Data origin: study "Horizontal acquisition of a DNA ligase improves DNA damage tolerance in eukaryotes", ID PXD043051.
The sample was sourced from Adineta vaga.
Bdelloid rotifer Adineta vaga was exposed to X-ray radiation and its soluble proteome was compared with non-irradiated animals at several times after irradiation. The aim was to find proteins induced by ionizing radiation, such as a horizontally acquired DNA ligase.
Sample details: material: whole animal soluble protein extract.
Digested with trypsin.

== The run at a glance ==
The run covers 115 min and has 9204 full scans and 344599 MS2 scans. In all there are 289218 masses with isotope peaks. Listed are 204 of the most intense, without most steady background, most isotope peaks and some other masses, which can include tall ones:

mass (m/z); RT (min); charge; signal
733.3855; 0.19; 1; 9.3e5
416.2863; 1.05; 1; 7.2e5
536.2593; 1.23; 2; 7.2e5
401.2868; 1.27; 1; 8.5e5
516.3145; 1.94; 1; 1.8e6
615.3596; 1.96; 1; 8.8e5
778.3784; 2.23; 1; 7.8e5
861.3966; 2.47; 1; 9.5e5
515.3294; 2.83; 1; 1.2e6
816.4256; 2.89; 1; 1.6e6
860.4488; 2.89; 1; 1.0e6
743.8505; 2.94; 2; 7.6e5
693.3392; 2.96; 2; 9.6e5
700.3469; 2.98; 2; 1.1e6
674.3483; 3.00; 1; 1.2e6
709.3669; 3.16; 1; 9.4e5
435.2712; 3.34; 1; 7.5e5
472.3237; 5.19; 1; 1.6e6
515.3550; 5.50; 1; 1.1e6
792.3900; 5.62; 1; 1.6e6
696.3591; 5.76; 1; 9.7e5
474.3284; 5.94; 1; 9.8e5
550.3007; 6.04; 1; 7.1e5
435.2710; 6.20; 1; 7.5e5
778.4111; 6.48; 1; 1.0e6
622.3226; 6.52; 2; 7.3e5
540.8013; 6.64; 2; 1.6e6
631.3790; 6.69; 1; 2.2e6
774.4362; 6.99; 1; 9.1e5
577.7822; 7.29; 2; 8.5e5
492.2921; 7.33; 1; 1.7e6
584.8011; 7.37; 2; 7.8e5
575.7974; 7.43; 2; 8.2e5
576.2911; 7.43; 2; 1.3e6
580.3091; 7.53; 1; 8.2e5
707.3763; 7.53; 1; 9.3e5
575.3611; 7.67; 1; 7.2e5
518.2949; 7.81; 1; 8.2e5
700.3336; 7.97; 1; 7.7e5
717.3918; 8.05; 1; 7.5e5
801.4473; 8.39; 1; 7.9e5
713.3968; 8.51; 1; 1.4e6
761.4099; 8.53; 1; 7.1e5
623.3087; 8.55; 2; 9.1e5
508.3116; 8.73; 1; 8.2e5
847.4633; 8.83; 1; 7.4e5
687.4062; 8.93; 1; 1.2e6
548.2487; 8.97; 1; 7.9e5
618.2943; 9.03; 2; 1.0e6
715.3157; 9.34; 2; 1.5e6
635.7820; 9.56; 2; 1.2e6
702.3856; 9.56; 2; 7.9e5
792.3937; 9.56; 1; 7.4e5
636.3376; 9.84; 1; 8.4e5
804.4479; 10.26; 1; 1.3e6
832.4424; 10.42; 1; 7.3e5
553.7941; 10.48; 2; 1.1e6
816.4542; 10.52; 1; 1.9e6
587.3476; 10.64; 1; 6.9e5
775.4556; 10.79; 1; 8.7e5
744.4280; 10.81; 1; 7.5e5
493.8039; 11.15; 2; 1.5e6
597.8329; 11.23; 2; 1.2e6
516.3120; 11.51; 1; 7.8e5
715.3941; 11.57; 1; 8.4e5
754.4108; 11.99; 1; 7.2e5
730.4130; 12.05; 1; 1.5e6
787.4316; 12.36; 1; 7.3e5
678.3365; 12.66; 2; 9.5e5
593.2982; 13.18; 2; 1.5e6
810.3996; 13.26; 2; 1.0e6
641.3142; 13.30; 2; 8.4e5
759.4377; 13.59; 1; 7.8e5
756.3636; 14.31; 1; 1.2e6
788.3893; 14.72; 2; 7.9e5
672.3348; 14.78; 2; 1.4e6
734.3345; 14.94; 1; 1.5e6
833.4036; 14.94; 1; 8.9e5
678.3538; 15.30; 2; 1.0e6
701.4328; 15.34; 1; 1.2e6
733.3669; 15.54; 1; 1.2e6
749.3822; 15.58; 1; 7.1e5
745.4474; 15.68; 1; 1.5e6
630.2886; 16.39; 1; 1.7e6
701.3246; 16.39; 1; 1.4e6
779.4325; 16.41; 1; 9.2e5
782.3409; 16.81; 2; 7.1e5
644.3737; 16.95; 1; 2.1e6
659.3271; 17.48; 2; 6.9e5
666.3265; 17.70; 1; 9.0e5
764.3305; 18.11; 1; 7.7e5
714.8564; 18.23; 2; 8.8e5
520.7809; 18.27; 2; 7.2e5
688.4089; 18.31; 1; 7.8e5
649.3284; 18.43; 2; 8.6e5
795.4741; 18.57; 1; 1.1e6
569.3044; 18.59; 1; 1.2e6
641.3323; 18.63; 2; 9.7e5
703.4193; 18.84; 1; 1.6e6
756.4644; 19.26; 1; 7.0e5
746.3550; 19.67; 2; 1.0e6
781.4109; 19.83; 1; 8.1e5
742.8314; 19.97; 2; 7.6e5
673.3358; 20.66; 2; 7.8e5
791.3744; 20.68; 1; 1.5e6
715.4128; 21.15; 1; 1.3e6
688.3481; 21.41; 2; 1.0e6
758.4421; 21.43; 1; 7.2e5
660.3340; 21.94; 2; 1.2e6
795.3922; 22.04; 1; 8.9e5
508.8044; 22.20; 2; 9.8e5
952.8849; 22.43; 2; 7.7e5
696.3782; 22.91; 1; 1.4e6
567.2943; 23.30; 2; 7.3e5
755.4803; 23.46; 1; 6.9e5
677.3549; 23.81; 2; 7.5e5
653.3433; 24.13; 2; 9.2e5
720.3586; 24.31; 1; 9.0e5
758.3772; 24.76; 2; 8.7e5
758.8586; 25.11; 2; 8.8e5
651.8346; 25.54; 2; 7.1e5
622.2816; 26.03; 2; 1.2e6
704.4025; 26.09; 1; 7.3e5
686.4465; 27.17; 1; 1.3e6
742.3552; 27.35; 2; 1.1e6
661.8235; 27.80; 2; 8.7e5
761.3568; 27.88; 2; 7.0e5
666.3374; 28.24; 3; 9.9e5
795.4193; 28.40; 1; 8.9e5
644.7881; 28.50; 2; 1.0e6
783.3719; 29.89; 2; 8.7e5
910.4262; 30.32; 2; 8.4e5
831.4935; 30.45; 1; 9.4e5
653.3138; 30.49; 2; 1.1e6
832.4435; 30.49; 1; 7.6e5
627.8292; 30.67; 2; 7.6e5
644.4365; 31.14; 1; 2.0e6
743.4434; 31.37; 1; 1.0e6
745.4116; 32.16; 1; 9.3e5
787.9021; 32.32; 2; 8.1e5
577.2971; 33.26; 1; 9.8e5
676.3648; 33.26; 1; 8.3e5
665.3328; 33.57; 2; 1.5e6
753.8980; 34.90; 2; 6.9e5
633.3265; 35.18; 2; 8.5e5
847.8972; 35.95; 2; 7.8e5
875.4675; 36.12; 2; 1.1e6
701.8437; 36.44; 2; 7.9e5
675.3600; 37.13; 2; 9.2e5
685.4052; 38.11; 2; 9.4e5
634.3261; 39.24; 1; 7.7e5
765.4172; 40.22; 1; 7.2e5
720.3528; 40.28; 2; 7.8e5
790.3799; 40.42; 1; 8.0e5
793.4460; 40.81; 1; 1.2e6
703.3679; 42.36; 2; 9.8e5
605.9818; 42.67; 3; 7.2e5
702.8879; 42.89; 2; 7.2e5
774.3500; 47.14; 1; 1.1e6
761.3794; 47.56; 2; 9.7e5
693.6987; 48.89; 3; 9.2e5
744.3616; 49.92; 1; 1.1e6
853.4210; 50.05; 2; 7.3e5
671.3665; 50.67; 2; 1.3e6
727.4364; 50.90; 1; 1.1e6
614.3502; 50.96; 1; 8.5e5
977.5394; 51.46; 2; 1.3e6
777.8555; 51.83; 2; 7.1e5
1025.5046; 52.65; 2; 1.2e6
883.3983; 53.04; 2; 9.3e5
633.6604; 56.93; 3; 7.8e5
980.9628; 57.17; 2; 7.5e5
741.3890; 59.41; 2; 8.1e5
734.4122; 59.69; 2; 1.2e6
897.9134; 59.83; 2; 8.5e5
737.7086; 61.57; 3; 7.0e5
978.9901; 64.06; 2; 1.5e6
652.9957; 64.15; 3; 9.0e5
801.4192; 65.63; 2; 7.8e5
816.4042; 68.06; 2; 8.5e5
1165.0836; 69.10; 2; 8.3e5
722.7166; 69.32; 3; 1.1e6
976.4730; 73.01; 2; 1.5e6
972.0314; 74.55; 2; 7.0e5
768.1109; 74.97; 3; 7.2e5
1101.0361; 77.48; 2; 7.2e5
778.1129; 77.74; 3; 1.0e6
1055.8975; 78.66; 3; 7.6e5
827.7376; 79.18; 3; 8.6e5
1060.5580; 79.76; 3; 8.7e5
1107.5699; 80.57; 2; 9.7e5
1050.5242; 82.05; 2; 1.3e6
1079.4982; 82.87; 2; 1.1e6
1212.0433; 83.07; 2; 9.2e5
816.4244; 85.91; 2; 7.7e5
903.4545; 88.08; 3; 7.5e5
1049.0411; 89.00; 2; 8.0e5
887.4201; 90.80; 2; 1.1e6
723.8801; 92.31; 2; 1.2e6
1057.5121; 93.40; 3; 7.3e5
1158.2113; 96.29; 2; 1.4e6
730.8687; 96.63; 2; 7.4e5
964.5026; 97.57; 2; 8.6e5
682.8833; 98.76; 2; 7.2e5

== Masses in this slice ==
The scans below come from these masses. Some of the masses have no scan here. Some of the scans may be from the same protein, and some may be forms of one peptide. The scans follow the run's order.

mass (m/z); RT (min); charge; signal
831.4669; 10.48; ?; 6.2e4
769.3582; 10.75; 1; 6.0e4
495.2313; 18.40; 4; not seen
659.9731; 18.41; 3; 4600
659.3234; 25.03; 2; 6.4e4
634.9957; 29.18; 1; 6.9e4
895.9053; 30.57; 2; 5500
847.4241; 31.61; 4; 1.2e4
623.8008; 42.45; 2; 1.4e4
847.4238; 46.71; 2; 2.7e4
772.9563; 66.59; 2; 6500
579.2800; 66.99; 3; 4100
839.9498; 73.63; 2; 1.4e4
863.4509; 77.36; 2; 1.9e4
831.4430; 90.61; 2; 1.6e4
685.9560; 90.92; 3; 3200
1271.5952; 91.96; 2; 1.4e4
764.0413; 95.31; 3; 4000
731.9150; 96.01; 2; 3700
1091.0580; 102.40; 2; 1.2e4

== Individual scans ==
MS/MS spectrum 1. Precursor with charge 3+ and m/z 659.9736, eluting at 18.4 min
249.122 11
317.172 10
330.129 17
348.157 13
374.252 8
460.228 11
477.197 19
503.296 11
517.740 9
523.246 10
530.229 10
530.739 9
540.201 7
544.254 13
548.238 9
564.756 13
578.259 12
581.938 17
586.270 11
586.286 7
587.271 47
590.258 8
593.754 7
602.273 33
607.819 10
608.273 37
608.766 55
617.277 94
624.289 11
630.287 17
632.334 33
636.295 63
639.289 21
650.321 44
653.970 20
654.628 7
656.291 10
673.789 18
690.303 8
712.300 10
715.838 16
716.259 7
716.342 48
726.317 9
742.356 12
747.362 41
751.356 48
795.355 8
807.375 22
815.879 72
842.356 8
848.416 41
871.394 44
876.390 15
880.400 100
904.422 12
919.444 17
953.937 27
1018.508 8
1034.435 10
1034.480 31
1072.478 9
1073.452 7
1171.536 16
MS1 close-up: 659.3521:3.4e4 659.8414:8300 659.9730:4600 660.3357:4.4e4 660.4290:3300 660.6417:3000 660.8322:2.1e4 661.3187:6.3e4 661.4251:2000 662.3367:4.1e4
Sequence: AFEEAMKHDATDEEAKR
Estimated probability: 0.99
Source protein: Immunoglobulin-binding protein 1 (EDS130_LOCUS5534, A0A813TY03, Adineta ricciae)
Annotated peaks: [(374.25, "y3 +AKR"), (503.30, "y4 +E"), (632.33, "y5 +E"), (747.36, "y6 +D"), (848.42, "y7 +T"), (919.44, "y8 +A"), (460.23, "y8++"), (1034.48, "y9 +D"), (517.74, "y9++"), (1171.54, "y10 +H"), (586.27, "y10++"), (650.32, "y11++ +K"), (715.84, "y12++ +M"), (751.36, "y13++ +A"), (815.88, "y14++ +E"), (544.25, "y14+++"), (880.40, "y15++ +E"), (587.27, "y15+++"), (953.94, "y16++ +F"), (636.30, "y16+++"), (348.16, "b3 +AFE"), (477.20, "b4 +E"), (548.24, "b5 +A"), (807.38, "b7 +MK"), (530.23, "b9++ +HD"), (673.79, "b12++ +ATD"), (742.36, "y13-H2O++"), (871.39, "y15-H2O++"), (653.97, "p-H2O+++"), (330.13, "int(EEA)")]

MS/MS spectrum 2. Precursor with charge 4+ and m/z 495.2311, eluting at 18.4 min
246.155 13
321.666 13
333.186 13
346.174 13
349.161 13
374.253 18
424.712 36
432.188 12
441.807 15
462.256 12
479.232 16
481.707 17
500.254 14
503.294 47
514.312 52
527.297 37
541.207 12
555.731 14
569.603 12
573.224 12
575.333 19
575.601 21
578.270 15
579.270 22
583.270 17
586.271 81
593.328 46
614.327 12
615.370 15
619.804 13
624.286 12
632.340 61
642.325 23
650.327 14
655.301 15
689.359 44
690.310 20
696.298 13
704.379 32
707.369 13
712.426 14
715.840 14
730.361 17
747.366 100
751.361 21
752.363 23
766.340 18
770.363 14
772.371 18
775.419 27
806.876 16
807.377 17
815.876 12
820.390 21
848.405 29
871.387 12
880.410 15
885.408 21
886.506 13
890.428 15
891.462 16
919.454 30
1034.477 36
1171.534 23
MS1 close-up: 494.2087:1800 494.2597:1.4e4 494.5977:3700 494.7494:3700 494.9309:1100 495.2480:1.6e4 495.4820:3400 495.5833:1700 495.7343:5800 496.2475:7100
Same neutral mass as scan 1, at another charge and at about the same time. Shared peaks include that scan's y9, y10, y10++, y11++, y12++, y13++, y14++ and y15++.
Sequence: AFEEAMKHDATDEEAKR
Estimated probability: 0.99
Source protein: Immunoglobulin-binding protein 1 (EDS130_LOCUS5534, A0A813TY03, Adineta ricciae)
Annotated peaks: [(374.25, "y3 +AKR"), (503.29, "y4 +E"), (632.34, "y5 +E"), (747.37, "y6 +D"), (848.41, "y7 +T"), (424.71, "y7++"), (919.45, "y8 +A"), (1034.48, "y9 +D"), (1171.53, "y10 +H"), (586.27, "y10++"), (650.33, "y11++ +K"), (715.84, "y12++ +M"), (751.36, "y13++ +A"), (815.88, "y14++ +E"), (880.41, "y15++ +E"), (807.38, "b7"), (614.33, "y5-H2O"), (806.88, "y14-H2O++"), (871.39, "y15-H2O++")]

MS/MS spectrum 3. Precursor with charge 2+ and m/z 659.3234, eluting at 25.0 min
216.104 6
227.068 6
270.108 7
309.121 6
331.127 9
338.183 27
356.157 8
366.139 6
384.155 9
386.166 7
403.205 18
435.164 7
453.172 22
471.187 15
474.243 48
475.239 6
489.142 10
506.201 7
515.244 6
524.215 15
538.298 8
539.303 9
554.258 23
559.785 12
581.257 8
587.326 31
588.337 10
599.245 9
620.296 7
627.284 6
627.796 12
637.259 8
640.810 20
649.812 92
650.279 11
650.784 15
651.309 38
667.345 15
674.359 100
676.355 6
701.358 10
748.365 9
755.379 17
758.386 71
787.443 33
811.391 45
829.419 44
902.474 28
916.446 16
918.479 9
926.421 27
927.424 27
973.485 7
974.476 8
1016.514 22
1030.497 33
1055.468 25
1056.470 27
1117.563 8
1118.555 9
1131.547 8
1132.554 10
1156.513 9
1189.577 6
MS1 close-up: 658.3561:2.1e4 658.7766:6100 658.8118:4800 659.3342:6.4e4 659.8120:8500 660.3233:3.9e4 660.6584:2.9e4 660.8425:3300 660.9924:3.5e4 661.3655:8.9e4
Sequence: AETNDLSIANNR
Estimated probability: 0.99
Source protein: E3 ubiquitin-protein ligase CHFR (EDS130_LOCUS13065, A0A814E9F9, Adineta ricciae)
Annotated peaks: [(403.21, "y3 +NNR"), (474.24, "y4 +A"), (587.33, "y5 +I"), (674.36, "y6 +S"), (787.44, "y7 +L"), (902.47, "y8 +D"), (1016.51, "y9 +N"), (1117.56, "y10 +T"), (331.13, "int(TND)")]
Probably mixed in: QGTGGSAGYSYLR [z=2] - y4 538.30, y5 701.36, y6 758.39, y7 829.42, y10 1030.50, y11 1131.55

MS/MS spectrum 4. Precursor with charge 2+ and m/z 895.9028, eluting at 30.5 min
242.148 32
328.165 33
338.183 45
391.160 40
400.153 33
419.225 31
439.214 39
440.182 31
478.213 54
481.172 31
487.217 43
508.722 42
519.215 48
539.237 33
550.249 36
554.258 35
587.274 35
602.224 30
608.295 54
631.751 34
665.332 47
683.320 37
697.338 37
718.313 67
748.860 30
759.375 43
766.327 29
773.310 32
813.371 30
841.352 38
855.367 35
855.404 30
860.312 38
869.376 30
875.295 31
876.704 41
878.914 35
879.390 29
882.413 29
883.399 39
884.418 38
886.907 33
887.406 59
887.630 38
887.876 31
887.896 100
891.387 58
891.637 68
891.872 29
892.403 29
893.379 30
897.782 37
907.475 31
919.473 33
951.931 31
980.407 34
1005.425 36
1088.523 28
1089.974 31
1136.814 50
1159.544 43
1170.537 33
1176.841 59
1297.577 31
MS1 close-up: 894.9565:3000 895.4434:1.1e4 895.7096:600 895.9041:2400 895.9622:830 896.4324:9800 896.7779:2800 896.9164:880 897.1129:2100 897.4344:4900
Sequence: none found

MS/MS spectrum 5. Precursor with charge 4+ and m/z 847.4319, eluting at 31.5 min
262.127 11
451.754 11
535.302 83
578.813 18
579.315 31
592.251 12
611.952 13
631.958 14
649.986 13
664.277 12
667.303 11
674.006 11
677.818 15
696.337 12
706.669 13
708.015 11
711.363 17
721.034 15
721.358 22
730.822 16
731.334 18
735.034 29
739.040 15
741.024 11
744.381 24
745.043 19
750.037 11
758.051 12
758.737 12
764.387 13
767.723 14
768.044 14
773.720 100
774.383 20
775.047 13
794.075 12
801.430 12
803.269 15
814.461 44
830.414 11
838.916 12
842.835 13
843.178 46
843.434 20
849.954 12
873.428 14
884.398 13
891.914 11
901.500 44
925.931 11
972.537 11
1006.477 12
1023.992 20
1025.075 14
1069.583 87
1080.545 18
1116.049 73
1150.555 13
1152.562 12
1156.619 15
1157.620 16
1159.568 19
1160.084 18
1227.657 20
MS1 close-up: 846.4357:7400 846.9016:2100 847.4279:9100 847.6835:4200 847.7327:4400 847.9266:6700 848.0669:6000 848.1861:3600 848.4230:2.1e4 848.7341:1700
Sequence: not identified

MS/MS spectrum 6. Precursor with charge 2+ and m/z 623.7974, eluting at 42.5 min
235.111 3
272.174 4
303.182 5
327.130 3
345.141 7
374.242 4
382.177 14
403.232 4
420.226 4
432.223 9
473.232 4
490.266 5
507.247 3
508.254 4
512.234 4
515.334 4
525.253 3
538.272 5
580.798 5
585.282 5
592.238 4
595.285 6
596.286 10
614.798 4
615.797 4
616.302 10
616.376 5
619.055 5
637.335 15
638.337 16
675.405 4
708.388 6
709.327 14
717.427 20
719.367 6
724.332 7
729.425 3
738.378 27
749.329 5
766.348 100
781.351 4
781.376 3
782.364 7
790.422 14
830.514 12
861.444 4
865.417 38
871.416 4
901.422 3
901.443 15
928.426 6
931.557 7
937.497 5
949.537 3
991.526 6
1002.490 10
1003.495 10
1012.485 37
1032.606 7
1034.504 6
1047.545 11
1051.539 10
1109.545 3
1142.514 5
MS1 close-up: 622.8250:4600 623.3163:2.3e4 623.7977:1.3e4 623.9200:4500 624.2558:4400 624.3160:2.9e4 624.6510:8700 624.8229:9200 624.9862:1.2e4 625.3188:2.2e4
Sequence: SFFVGNYEQR
Estimated probability: 0.99
Source protein: Putative 2'-deoxynucleoside 5'-phosphate N-hydrolase 1 (EDS130_LOCUS13138, A0A814EDH8, Adineta ricciae)
Annotated peaks: [(303.18, "y2 +QR"), (432.22, "y3 +E"), (595.29, "y4 +Y"), (709.33, "y5 +N"), (766.35, "y6 +G"), (865.42, "y7 +V"), (1012.49, "y8 +F"), (235.11, "b2 +SF"), (382.18, "b3 +F"), (538.27, "b5 +VG"), (749.33, "y6-NH3"), (1142.51, "y9-NH3"), (614.80, "p-H2O++")]

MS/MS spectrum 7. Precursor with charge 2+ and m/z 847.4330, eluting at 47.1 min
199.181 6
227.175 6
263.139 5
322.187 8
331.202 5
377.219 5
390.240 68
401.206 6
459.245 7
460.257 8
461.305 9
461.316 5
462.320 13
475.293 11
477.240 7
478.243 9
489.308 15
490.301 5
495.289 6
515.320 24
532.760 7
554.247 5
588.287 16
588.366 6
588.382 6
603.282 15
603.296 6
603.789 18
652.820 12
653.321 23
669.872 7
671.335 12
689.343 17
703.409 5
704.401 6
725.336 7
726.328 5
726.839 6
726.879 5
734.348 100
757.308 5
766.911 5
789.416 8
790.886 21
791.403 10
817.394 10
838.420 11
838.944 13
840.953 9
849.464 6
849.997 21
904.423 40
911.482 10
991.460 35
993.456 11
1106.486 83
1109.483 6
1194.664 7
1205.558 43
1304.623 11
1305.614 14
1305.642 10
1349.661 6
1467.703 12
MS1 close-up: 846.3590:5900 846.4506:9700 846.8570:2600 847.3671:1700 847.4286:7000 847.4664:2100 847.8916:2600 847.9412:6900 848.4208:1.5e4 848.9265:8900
Sequence: LLYVVDSSQTEHFR
Estimated probability: 0.50
Also possible: ILYVVDSSQTEHFR [0.50]
Leucine and isoleucine cannot be told apart here.
Source protein: Probable arginine--tRNA ligase, mitochondrial (EDS130_LOCUS8446, A0A813Y2V6, Adineta ricciae)
Annotated peaks (best match): [(322.19, "y2 +FR"), (459.25, "y3 +H"), (588.29, "y4 +E"), (689.34, "y5 +T"), (817.39, "y6 +Q"), (904.42, "y7 +S"), (991.46, "y8 +S"), (1106.49, "y9 +D"), (1205.56, "y10 +V"), (603.28, "y10++"), (1304.62, "y11 +V"), (652.82, "y11++"), (1467.70, "y12 +Y"), (734.35, "y12++"), (790.89, "y13++ +L"), (227.18, "b2 +LL"), (390.24, "b3 +Y"), (489.31, "b4 +V"), (588.38, "b5 +V"), (703.41, "b6 +D"), (671.34, "y5-H2O"), (725.34, "y12-H2O++"), (199.18, "a2"), (461.32, "a4"), (838.42, "p-H2O++"), (263.14, "int(YV)"), (401.21, "int(VVDS)"), (475.29, "int(LYVV)"), (603.79, "y10++ isotope")]

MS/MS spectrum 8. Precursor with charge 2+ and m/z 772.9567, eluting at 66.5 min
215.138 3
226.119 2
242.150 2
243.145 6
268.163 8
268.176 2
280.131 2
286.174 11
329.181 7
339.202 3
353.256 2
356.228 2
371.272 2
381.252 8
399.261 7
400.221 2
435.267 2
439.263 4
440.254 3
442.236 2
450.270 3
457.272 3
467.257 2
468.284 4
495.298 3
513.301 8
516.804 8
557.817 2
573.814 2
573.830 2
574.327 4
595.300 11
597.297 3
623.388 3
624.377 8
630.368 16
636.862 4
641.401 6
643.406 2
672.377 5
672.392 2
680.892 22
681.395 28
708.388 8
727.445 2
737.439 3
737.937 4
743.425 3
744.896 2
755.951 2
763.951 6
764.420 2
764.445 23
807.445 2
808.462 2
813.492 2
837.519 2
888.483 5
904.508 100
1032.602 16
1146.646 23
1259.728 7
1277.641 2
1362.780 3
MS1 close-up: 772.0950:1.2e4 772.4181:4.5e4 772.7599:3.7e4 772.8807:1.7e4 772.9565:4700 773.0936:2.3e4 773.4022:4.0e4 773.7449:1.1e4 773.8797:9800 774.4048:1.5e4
Sequence: AITLNKPVLC[Carbamidomethyl]LFR
Estimated probability: 0.99
Source protein: Putative 2'-deoxynucleoside 5'-phosphate N-hydrolase 1 (EDS130_LOCUS13138, A0A814EDH8, Adineta ricciae)
Annotated peaks: [(435.27, "y3 +LFR"), (595.30, "y4 +C[Carbamidomethyl]"), (708.39, "y5 +L"), (807.45, "y6 +V"), (904.51, "y7 +P"), (1032.60, "y8 +K"), (516.80, "y8++"), (1146.65, "y9 +N"), (573.83, "y9++"), (1259.73, "y10 +L"), (630.37, "y10++"), (680.89, "y11++ +T"), (737.44, "y12++ +I"), (286.17, "b3 +AIT"), (399.26, "b4 +L"), (513.30, "b5 +N"), (641.40, "b6 +K"), (837.52, "b8 +PV"), (672.38, "y11-NH3++"), (268.16, "b3-H2O"), (381.25, "b4-H2O"), (495.30, "b5-H2O"), (623.39, "b6-H2O"), (624.38, "b6-NH3"), (763.95, "p-H2O++"), (764.45, "p-NH3++"), (215.14, "int(IT)"), (243.15, "int(NK)"), (329.18, "int(TLN)"), (356.23, "int(LNK)"), (439.26, "int(NKPV)"), (681.40, "y11++ isotope"), (737.94, "y12++ isotope")]

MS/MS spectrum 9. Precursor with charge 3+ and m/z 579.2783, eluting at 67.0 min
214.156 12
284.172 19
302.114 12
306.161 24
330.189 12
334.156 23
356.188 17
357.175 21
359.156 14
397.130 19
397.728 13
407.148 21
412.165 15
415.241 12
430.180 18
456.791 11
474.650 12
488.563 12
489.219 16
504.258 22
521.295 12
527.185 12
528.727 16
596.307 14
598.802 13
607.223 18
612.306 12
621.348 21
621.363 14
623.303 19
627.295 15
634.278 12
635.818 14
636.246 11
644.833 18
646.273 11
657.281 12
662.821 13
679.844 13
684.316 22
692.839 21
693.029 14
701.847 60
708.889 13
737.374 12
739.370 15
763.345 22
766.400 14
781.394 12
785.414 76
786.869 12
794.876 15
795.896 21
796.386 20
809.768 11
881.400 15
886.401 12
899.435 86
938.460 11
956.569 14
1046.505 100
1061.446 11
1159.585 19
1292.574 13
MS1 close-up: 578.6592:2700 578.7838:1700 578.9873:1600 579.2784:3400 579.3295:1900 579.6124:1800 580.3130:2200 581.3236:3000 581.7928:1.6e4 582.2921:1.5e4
Sequence: FWDQIFDYTHVHK
Estimated probability: 0.99
Source protein: Uncharacterized protein (JYZ213_LOCUS16259, A0A814H6E5, Adineta steineri)
Annotated peaks: [(284.17, "y2 +HK"), (621.35, "y5 +THV"), (899.44, "y7 +DY"), (1046.51, "y8 +F"), (1159.59, "y9 +I"), (701.85, "y11++ +DQ"), (794.88, "y12++ +W"), (334.16, "b2 +FW"), (766.40, "y6-H2O"), (635.82, "y10-NH3++"), (692.84, "y11-H2O++"), (306.16, "a2"), (357.18, "int(DQI)")]

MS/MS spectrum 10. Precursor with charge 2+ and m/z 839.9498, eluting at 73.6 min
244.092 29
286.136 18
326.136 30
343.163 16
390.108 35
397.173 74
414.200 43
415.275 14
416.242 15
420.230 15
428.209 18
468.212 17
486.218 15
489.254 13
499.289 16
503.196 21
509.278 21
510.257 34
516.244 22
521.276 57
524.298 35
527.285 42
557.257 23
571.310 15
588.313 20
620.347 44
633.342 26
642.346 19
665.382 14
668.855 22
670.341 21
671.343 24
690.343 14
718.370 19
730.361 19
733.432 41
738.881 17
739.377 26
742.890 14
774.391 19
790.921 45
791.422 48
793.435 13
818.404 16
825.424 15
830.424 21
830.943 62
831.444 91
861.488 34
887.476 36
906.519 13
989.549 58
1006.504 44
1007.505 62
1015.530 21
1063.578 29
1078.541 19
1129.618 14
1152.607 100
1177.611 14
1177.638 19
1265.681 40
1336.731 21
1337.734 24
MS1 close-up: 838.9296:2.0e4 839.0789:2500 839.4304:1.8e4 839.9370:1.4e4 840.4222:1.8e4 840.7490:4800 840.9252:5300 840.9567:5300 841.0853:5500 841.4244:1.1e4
Sequence: QDVAIYQQIVTC[Carbamidomethyl]LK
Estimated probability: 0.99
Source protein: Putative 2'-deoxynucleoside 5'-phosphate N-hydrolase 1 (EDS130_LOCUS13138, A0A814EDH8, Adineta ricciae)
Annotated peaks: [(420.23, "y3 +C[Carbamidomethyl]LK"), (521.28, "y4 +T"), (620.35, "y5 +V"), (733.43, "y6 +I"), (861.49, "y7 +Q"), (989.55, "y8 +Q"), (1152.61, "y9 +Y"), (1265.68, "y10 +I"), (633.34, "y10++"), (1336.73, "y11 +A"), (244.09, "b2 +QD"), (343.16, "b3 +V"), (414.20, "b4 +A"), (527.29, "b5 +I"), (690.34, "b6 +Y"), (818.40, "b7 +Q"), (326.14, "b3-NH3"), (397.17, "b4-NH3"), (509.28, "b5-H2O"), (510.26, "b5-NH3"), (499.29, "a5"), (830.94, "p-H2O++"), (831.44, "p-NH3++"), (1337.73, "y11 isotope")]

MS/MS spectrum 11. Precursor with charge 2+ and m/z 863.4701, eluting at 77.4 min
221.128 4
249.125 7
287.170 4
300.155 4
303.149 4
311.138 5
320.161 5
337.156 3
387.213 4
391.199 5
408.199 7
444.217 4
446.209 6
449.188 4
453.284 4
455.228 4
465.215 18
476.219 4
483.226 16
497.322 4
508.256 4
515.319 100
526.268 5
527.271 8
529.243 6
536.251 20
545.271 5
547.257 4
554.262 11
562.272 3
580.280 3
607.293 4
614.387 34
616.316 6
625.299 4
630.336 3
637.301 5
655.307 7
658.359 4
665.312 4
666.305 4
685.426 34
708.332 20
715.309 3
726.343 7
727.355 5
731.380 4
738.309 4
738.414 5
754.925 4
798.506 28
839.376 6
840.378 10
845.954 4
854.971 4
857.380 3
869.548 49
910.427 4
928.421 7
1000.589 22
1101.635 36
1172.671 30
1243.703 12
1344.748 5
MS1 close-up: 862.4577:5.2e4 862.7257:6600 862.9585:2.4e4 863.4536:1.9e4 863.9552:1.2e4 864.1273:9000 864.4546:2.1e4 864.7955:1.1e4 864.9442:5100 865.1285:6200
Sequence: AYFTAATMAIAVPTGIK
Estimated probability: 0.99
Source protein: Cytochrome c oxidase subunit 1 (COX1, J7KHU3, Adineta vaga)
Annotated peaks: [(515.32, "y5"), (614.39, "y6 +V"), (685.43, "y7 +A"), (798.51, "y8 +I"), (869.55, "y9 +A"), (1000.59, "y10 +M"), (1101.64, "y11 +T"), (1172.67, "y12 +A"), (1243.70, "y13 +A"), (1344.75, "y14 +T"), (483.23, "b4"), (554.26, "b5 +A"), (625.30, "b6 +A"), (726.34, "b7 +T"), (857.38, "b8 +M"), (928.42, "b9 +A"), (465.22, "b4-H2O"), (536.25, "b5-H2O"), (607.29, "b6-H2O"), (708.33, "b7-H2O"), (839.38, "b8-H2O"), (910.43, "b9-H2O"), (455.23, "a4"), (526.27, "a5"), (221.13, "int(FT-CO)"), (249.13, "int(FT)"), (311.14, "int(YF)"), (320.16, "int(FTA)"), (391.20, "int(FTAA)")]

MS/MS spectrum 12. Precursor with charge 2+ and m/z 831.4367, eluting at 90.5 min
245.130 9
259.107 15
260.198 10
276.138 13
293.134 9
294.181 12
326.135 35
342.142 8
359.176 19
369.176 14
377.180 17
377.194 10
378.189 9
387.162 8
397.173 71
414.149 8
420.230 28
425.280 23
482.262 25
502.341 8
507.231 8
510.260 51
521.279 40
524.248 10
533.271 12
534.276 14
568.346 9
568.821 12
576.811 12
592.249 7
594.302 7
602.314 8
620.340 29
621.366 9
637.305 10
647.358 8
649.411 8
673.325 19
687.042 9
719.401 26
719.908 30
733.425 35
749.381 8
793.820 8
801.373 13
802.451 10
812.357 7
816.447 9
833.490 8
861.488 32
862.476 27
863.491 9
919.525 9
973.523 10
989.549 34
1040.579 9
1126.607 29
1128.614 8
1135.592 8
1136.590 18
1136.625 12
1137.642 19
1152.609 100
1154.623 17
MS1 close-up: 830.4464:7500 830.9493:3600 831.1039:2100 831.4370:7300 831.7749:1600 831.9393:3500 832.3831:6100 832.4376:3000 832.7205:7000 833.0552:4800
Compared with scan 10, this peptide measures about 17.03 Da lighter. The peaks in common include that scan's y3, y4, y5, y6, y7, y8 and y9. Moved by the same mass: that scan's b3 to 326.14, b4 to 397.17, b5 to 510.26, b6 to 673.33, b7 to 801.37.
Sequence: [Gln->pyro-Glu]-QDVAIYQQIVTC[Carbamidomethyl]LK
Estimated probability: 0.99
Source protein: Putative 2'-deoxynucleoside 5'-phosphate N-hydrolase 1 (EDS130_LOCUS13138, A0A814EDH8, Adineta ricciae)
Annotated peaks: [(260.20, "y2 +LK"), (420.23, "y3 +C[Carbamidomethyl]"), (521.28, "y4 +T"), (620.34, "y5 +V"), (733.43, "y6 +I"), (861.49, "y7 +Q"), (989.55, "y8 +Q"), (1152.61, "y9 +Y"), (576.81, "y9++"), (326.14, "b3 +[Gln->pyro-Glu]-QDV"), (397.17, "b4 +A"), (510.26, "b5 +I"), (673.33, "b6 +Y"), (801.37, "b7 +Q"), (1135.59, "y9-NH3"), (369.18, "a4"), (482.26, "a5"), (533.27, "int(IYQQ)")]

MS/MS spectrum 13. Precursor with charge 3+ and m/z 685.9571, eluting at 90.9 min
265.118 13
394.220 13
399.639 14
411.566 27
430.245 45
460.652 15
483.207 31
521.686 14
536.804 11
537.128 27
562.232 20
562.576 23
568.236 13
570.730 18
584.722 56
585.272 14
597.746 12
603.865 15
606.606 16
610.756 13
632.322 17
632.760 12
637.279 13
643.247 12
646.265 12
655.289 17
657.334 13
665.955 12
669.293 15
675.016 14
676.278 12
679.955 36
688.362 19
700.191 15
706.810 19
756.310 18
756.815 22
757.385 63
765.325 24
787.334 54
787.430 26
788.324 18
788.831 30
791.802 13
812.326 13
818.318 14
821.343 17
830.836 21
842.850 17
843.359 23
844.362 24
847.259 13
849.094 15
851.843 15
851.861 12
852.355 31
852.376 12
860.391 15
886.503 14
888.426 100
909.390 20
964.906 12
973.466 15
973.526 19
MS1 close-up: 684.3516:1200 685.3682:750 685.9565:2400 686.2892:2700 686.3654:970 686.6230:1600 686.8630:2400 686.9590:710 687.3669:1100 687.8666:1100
Sequence: no peptide assigned

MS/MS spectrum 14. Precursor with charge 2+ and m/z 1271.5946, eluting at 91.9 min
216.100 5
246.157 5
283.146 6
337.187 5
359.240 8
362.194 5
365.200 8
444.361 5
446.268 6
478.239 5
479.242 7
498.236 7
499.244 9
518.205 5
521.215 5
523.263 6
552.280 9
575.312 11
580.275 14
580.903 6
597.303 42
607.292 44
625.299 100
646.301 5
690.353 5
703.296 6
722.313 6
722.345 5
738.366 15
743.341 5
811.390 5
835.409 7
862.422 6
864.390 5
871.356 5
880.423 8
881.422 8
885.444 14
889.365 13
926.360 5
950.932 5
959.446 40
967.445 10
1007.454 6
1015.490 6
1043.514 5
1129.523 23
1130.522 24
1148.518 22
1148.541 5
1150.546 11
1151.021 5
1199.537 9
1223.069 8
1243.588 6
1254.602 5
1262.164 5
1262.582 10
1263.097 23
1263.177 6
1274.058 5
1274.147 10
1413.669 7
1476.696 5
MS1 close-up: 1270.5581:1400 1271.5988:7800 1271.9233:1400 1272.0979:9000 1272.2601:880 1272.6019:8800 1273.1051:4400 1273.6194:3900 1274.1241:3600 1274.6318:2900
Sequence: VFGTGYPSASTMTIDEFYESLAR
Estimated probability: 0.99
Source protein: Immunoglobulin-binding protein 1 (EDS130_LOCUS5534, A0A813TY03, Adineta ricciae)
Annotated peaks: [(246.16, "y2 +AR"), (359.24, "y3 +L"), (446.27, "y4 +S"), (575.31, "y5 +E"), (738.37, "y6 +Y"), (885.44, "y7 +F"), (1129.52, "y9 +DE"), (959.45, "y17++"), (1148.52, "y21++"), (625.30, "b6"), (722.35, "b7 +P"), (880.42, "b9 +SA"), (967.45, "b10 +S"), (1199.54, "b12 +TM"), (1413.67, "b14 +TI"), (950.93, "y17-NH3++"), (607.29, "b6-H2O"), (862.42, "b9-H2O"), (597.30, "a6"), (1262.58, "p-H2O++"), (1263.10, "p-NH3++"), (216.10, "int(GTG)"), (881.42, "b9 isotope"), (1130.52, "y9 isotope")]

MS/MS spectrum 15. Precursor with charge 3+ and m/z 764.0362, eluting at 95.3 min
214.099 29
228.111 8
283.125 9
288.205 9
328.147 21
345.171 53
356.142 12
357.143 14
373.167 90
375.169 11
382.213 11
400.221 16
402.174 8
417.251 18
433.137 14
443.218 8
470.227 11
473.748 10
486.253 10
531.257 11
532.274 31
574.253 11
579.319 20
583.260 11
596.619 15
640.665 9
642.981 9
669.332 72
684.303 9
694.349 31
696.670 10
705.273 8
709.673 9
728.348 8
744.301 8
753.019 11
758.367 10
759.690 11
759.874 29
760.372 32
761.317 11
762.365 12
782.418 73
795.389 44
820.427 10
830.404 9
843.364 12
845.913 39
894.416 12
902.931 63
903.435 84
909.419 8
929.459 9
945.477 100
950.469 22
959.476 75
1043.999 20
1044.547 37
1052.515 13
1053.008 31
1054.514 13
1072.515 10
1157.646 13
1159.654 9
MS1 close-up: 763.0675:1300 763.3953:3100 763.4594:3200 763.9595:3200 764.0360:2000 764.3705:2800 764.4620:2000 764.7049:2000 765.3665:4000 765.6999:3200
Sequence: WWINTAMDDLVYLHDELR
Estimated probability: 0.99
Source protein: Immunoglobulin-binding protein 1 (EDS130_LOCUS5534, A0A813TY03, Adineta ricciae)
Annotated peaks: [(288.21, "y2 +LR"), (417.25, "y3 +E"), (532.27, "y4 +D"), (669.33, "y5 +H"), (782.42, "y6 +L"), (945.48, "y7 +Y"), (1044.55, "y8 +V"), (1157.65, "y9 +L"), (579.32, "y9++"), (694.35, "y11++ +DD"), (759.87, "y12++ +M"), (795.39, "y13++ +A"), (845.91, "y14++ +T"), (902.93, "y15++ +N"), (959.48, "y16++ +I"), (1052.52, "y17++ +W"), (373.17, "b2 +WW"), (486.25, "b3 +I"), (903.44, "b7"), (400.22, "y3-NH3"), (894.42, "y15-NH3++"), (950.47, "y16-H2O++"), (1044.00, "y17-NH3++"), (583.26, "b4-NH3"), (345.17, "a2"), (758.37, "p-NH3+++"), (433.14, "int(AMDD)"), (443.22, "int(DDLV)"), (760.37, "y12++ isotope"), (1053.01, "y17++ isotope")]

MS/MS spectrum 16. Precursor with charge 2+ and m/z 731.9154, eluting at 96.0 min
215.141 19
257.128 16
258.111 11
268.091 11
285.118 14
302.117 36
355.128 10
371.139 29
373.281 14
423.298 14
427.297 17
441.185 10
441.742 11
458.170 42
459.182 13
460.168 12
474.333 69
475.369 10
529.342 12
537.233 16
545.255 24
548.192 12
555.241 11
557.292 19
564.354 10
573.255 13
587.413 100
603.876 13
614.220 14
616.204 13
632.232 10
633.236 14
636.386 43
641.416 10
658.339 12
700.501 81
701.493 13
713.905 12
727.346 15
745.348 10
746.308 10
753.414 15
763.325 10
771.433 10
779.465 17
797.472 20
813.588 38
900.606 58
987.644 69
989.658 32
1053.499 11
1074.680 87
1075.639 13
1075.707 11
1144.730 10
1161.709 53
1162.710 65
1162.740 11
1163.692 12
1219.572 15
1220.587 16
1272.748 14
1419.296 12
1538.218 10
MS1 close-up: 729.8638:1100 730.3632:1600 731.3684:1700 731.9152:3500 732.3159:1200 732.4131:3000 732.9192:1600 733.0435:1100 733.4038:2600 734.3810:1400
Sequence: [Acetyl]-MQSSSSLILTLIK
Estimated probability: 0.99
Source protein: Cysteine dioxygenase (BJG266_LOCUS2201, A0A818FX66, Adineta steineri)
Annotated peaks: [(373.28, "y3 +LIK"), (474.33, "y4 +T"), (587.41, "y5 +L"), (700.50, "y6 +I"), (813.59, "y7 +L"), (900.61, "y8 +S"), (987.64, "y9 +S"), (1074.68, "y10 +S"), (1161.71, "y11 +S"), (302.12, "b2 +[Acetyl]-MQ"), (763.33, "b7"), (1272.75, "y12-NH3"), (636.39, "y12-H2O++"), (371.14, "b3-H2O"), (458.17, "b4-H2O"), (632.23, "b6-H2O"), (746.31, "b7-NH3"), (215.14, "int(LT)"), (1162.71, "y11 isotope")]

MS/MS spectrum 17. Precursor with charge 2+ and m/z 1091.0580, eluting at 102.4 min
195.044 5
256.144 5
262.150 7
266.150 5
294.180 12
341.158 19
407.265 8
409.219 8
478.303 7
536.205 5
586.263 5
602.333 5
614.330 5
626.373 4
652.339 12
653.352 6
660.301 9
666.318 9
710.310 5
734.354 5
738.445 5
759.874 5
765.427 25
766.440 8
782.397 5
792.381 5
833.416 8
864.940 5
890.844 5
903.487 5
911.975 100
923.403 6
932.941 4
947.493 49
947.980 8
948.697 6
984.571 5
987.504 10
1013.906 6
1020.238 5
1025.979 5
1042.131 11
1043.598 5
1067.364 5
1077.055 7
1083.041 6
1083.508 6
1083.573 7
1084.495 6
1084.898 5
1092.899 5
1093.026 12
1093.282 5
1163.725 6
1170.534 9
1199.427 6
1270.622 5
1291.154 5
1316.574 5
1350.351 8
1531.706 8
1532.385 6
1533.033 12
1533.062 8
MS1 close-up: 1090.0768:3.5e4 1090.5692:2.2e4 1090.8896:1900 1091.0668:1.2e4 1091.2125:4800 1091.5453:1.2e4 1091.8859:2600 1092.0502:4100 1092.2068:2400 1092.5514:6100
Sequence: WTAPPVIFVDEFIQEFSR
Estimated probability: 0.90
Source protein: Uncharacterized protein (EDS130_LOCUS13742, A0A814MMY8, Adineta ricciae)
Annotated peaks: [(262.15, "y2 +SR"), (409.22, "y3 +F"), (666.32, "y5 +QE"), (1170.53, "y9"), (911.98, "y15++"), (947.49, "y16++ +A"), (652.34, "b6"), (765.43, "b7 +I"), (341.16, "b3-H2O"), (266.15, "int(APP)"), (294.18, "int(PPV)"), (407.27, "int(PPVI)")]

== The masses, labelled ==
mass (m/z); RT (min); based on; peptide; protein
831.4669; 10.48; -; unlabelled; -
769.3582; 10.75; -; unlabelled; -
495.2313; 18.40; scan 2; AFEEAMKHDATDEEAKR; Immunoglobulin-binding protein 1 (A0A813TY03)
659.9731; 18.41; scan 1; AFEEAMKHDATDEEAKR; Immunoglobulin-binding protein 1 (A0A813TY03)
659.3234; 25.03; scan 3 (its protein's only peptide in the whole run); AETNDLSIANNR; E3 ubiquitin-protein ligase CHFR (A0A814E9F9) (rests on one peptide)
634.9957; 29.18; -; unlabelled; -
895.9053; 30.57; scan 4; unlabelled; -
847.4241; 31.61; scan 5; unlabelled; -
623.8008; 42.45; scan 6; SFFVGNYEQR; Putative 2'-deoxynucleoside 5'-phosphate N-hydrolase 1 (A0A814EDH8)
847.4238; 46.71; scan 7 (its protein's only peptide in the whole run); LLYVVDSSQTEHFR (I or L uncertain); Probable arginine--tRNA ligase, mitochondrial (A0A813Y2V6) (rests on one peptide)
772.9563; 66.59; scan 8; AITLNKPVLC[Carbamidomethyl]LFR; Putative 2'-deoxynucleoside 5'-phosphate N-hydrolase 1 (A0A814EDH8)
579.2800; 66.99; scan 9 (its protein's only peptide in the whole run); FWDQIFDYTHVHK; Uncharacterized protein (A0A814H6E5) (rests on one peptide)
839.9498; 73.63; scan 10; QDVAIYQQIVTC[Carbamidomethyl]LK; Putative 2'-deoxynucleoside 5'-phosphate N-hydrolase 1 (A0A814EDH8)
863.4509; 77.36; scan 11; AYFTAATMAIAVPTGIK; COX1
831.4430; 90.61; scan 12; [Gln->pyro-Glu]-QDVAIYQQIVTC[Carbamidomethyl]LK; Putative 2'-deoxynucleoside 5'-phosphate N-hydrolase 1 (A0A814EDH8)
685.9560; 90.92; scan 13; unlabelled; -
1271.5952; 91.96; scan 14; VFGTGYPSASTMTIDEFYESLAR; Immunoglobulin-binding protein 1 (A0A813TY03)
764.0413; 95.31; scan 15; WWINTAMDDLVYLHDELR; Immunoglobulin-binding protein 1 (A0A813TY03)
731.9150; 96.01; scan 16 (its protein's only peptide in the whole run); [Acetyl]-MQSSSSLILTLIK; Cysteine dioxygenase (A0A818FX66) (rests on one peptide)
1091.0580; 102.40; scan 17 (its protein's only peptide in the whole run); WTAPPVIFVDEFIQEFSR; Uncharacterized protein (A0A814MMY8) (rests on one peptide)

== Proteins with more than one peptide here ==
- Scans 1, 2, 14 and 15: 3 peptides of Immunoglobulin-binding protein 1 (EDS130_LOCUS5534, A0A813TY03, Adineta ricciae). These scans cover residues 221-237, 246-263 and 306-328 of its 396 residues.
- Scans 6, 8, 10 and 12: 3 peptides of Putative 2'-deoxynucleoside 5'-phosphate N-hydrolase 1 (EDS130_LOCUS13138, A0A814EDH8, Adineta ricciae). These scans cover residues 40-53, 112-124 and 143-152 of its 365 residues.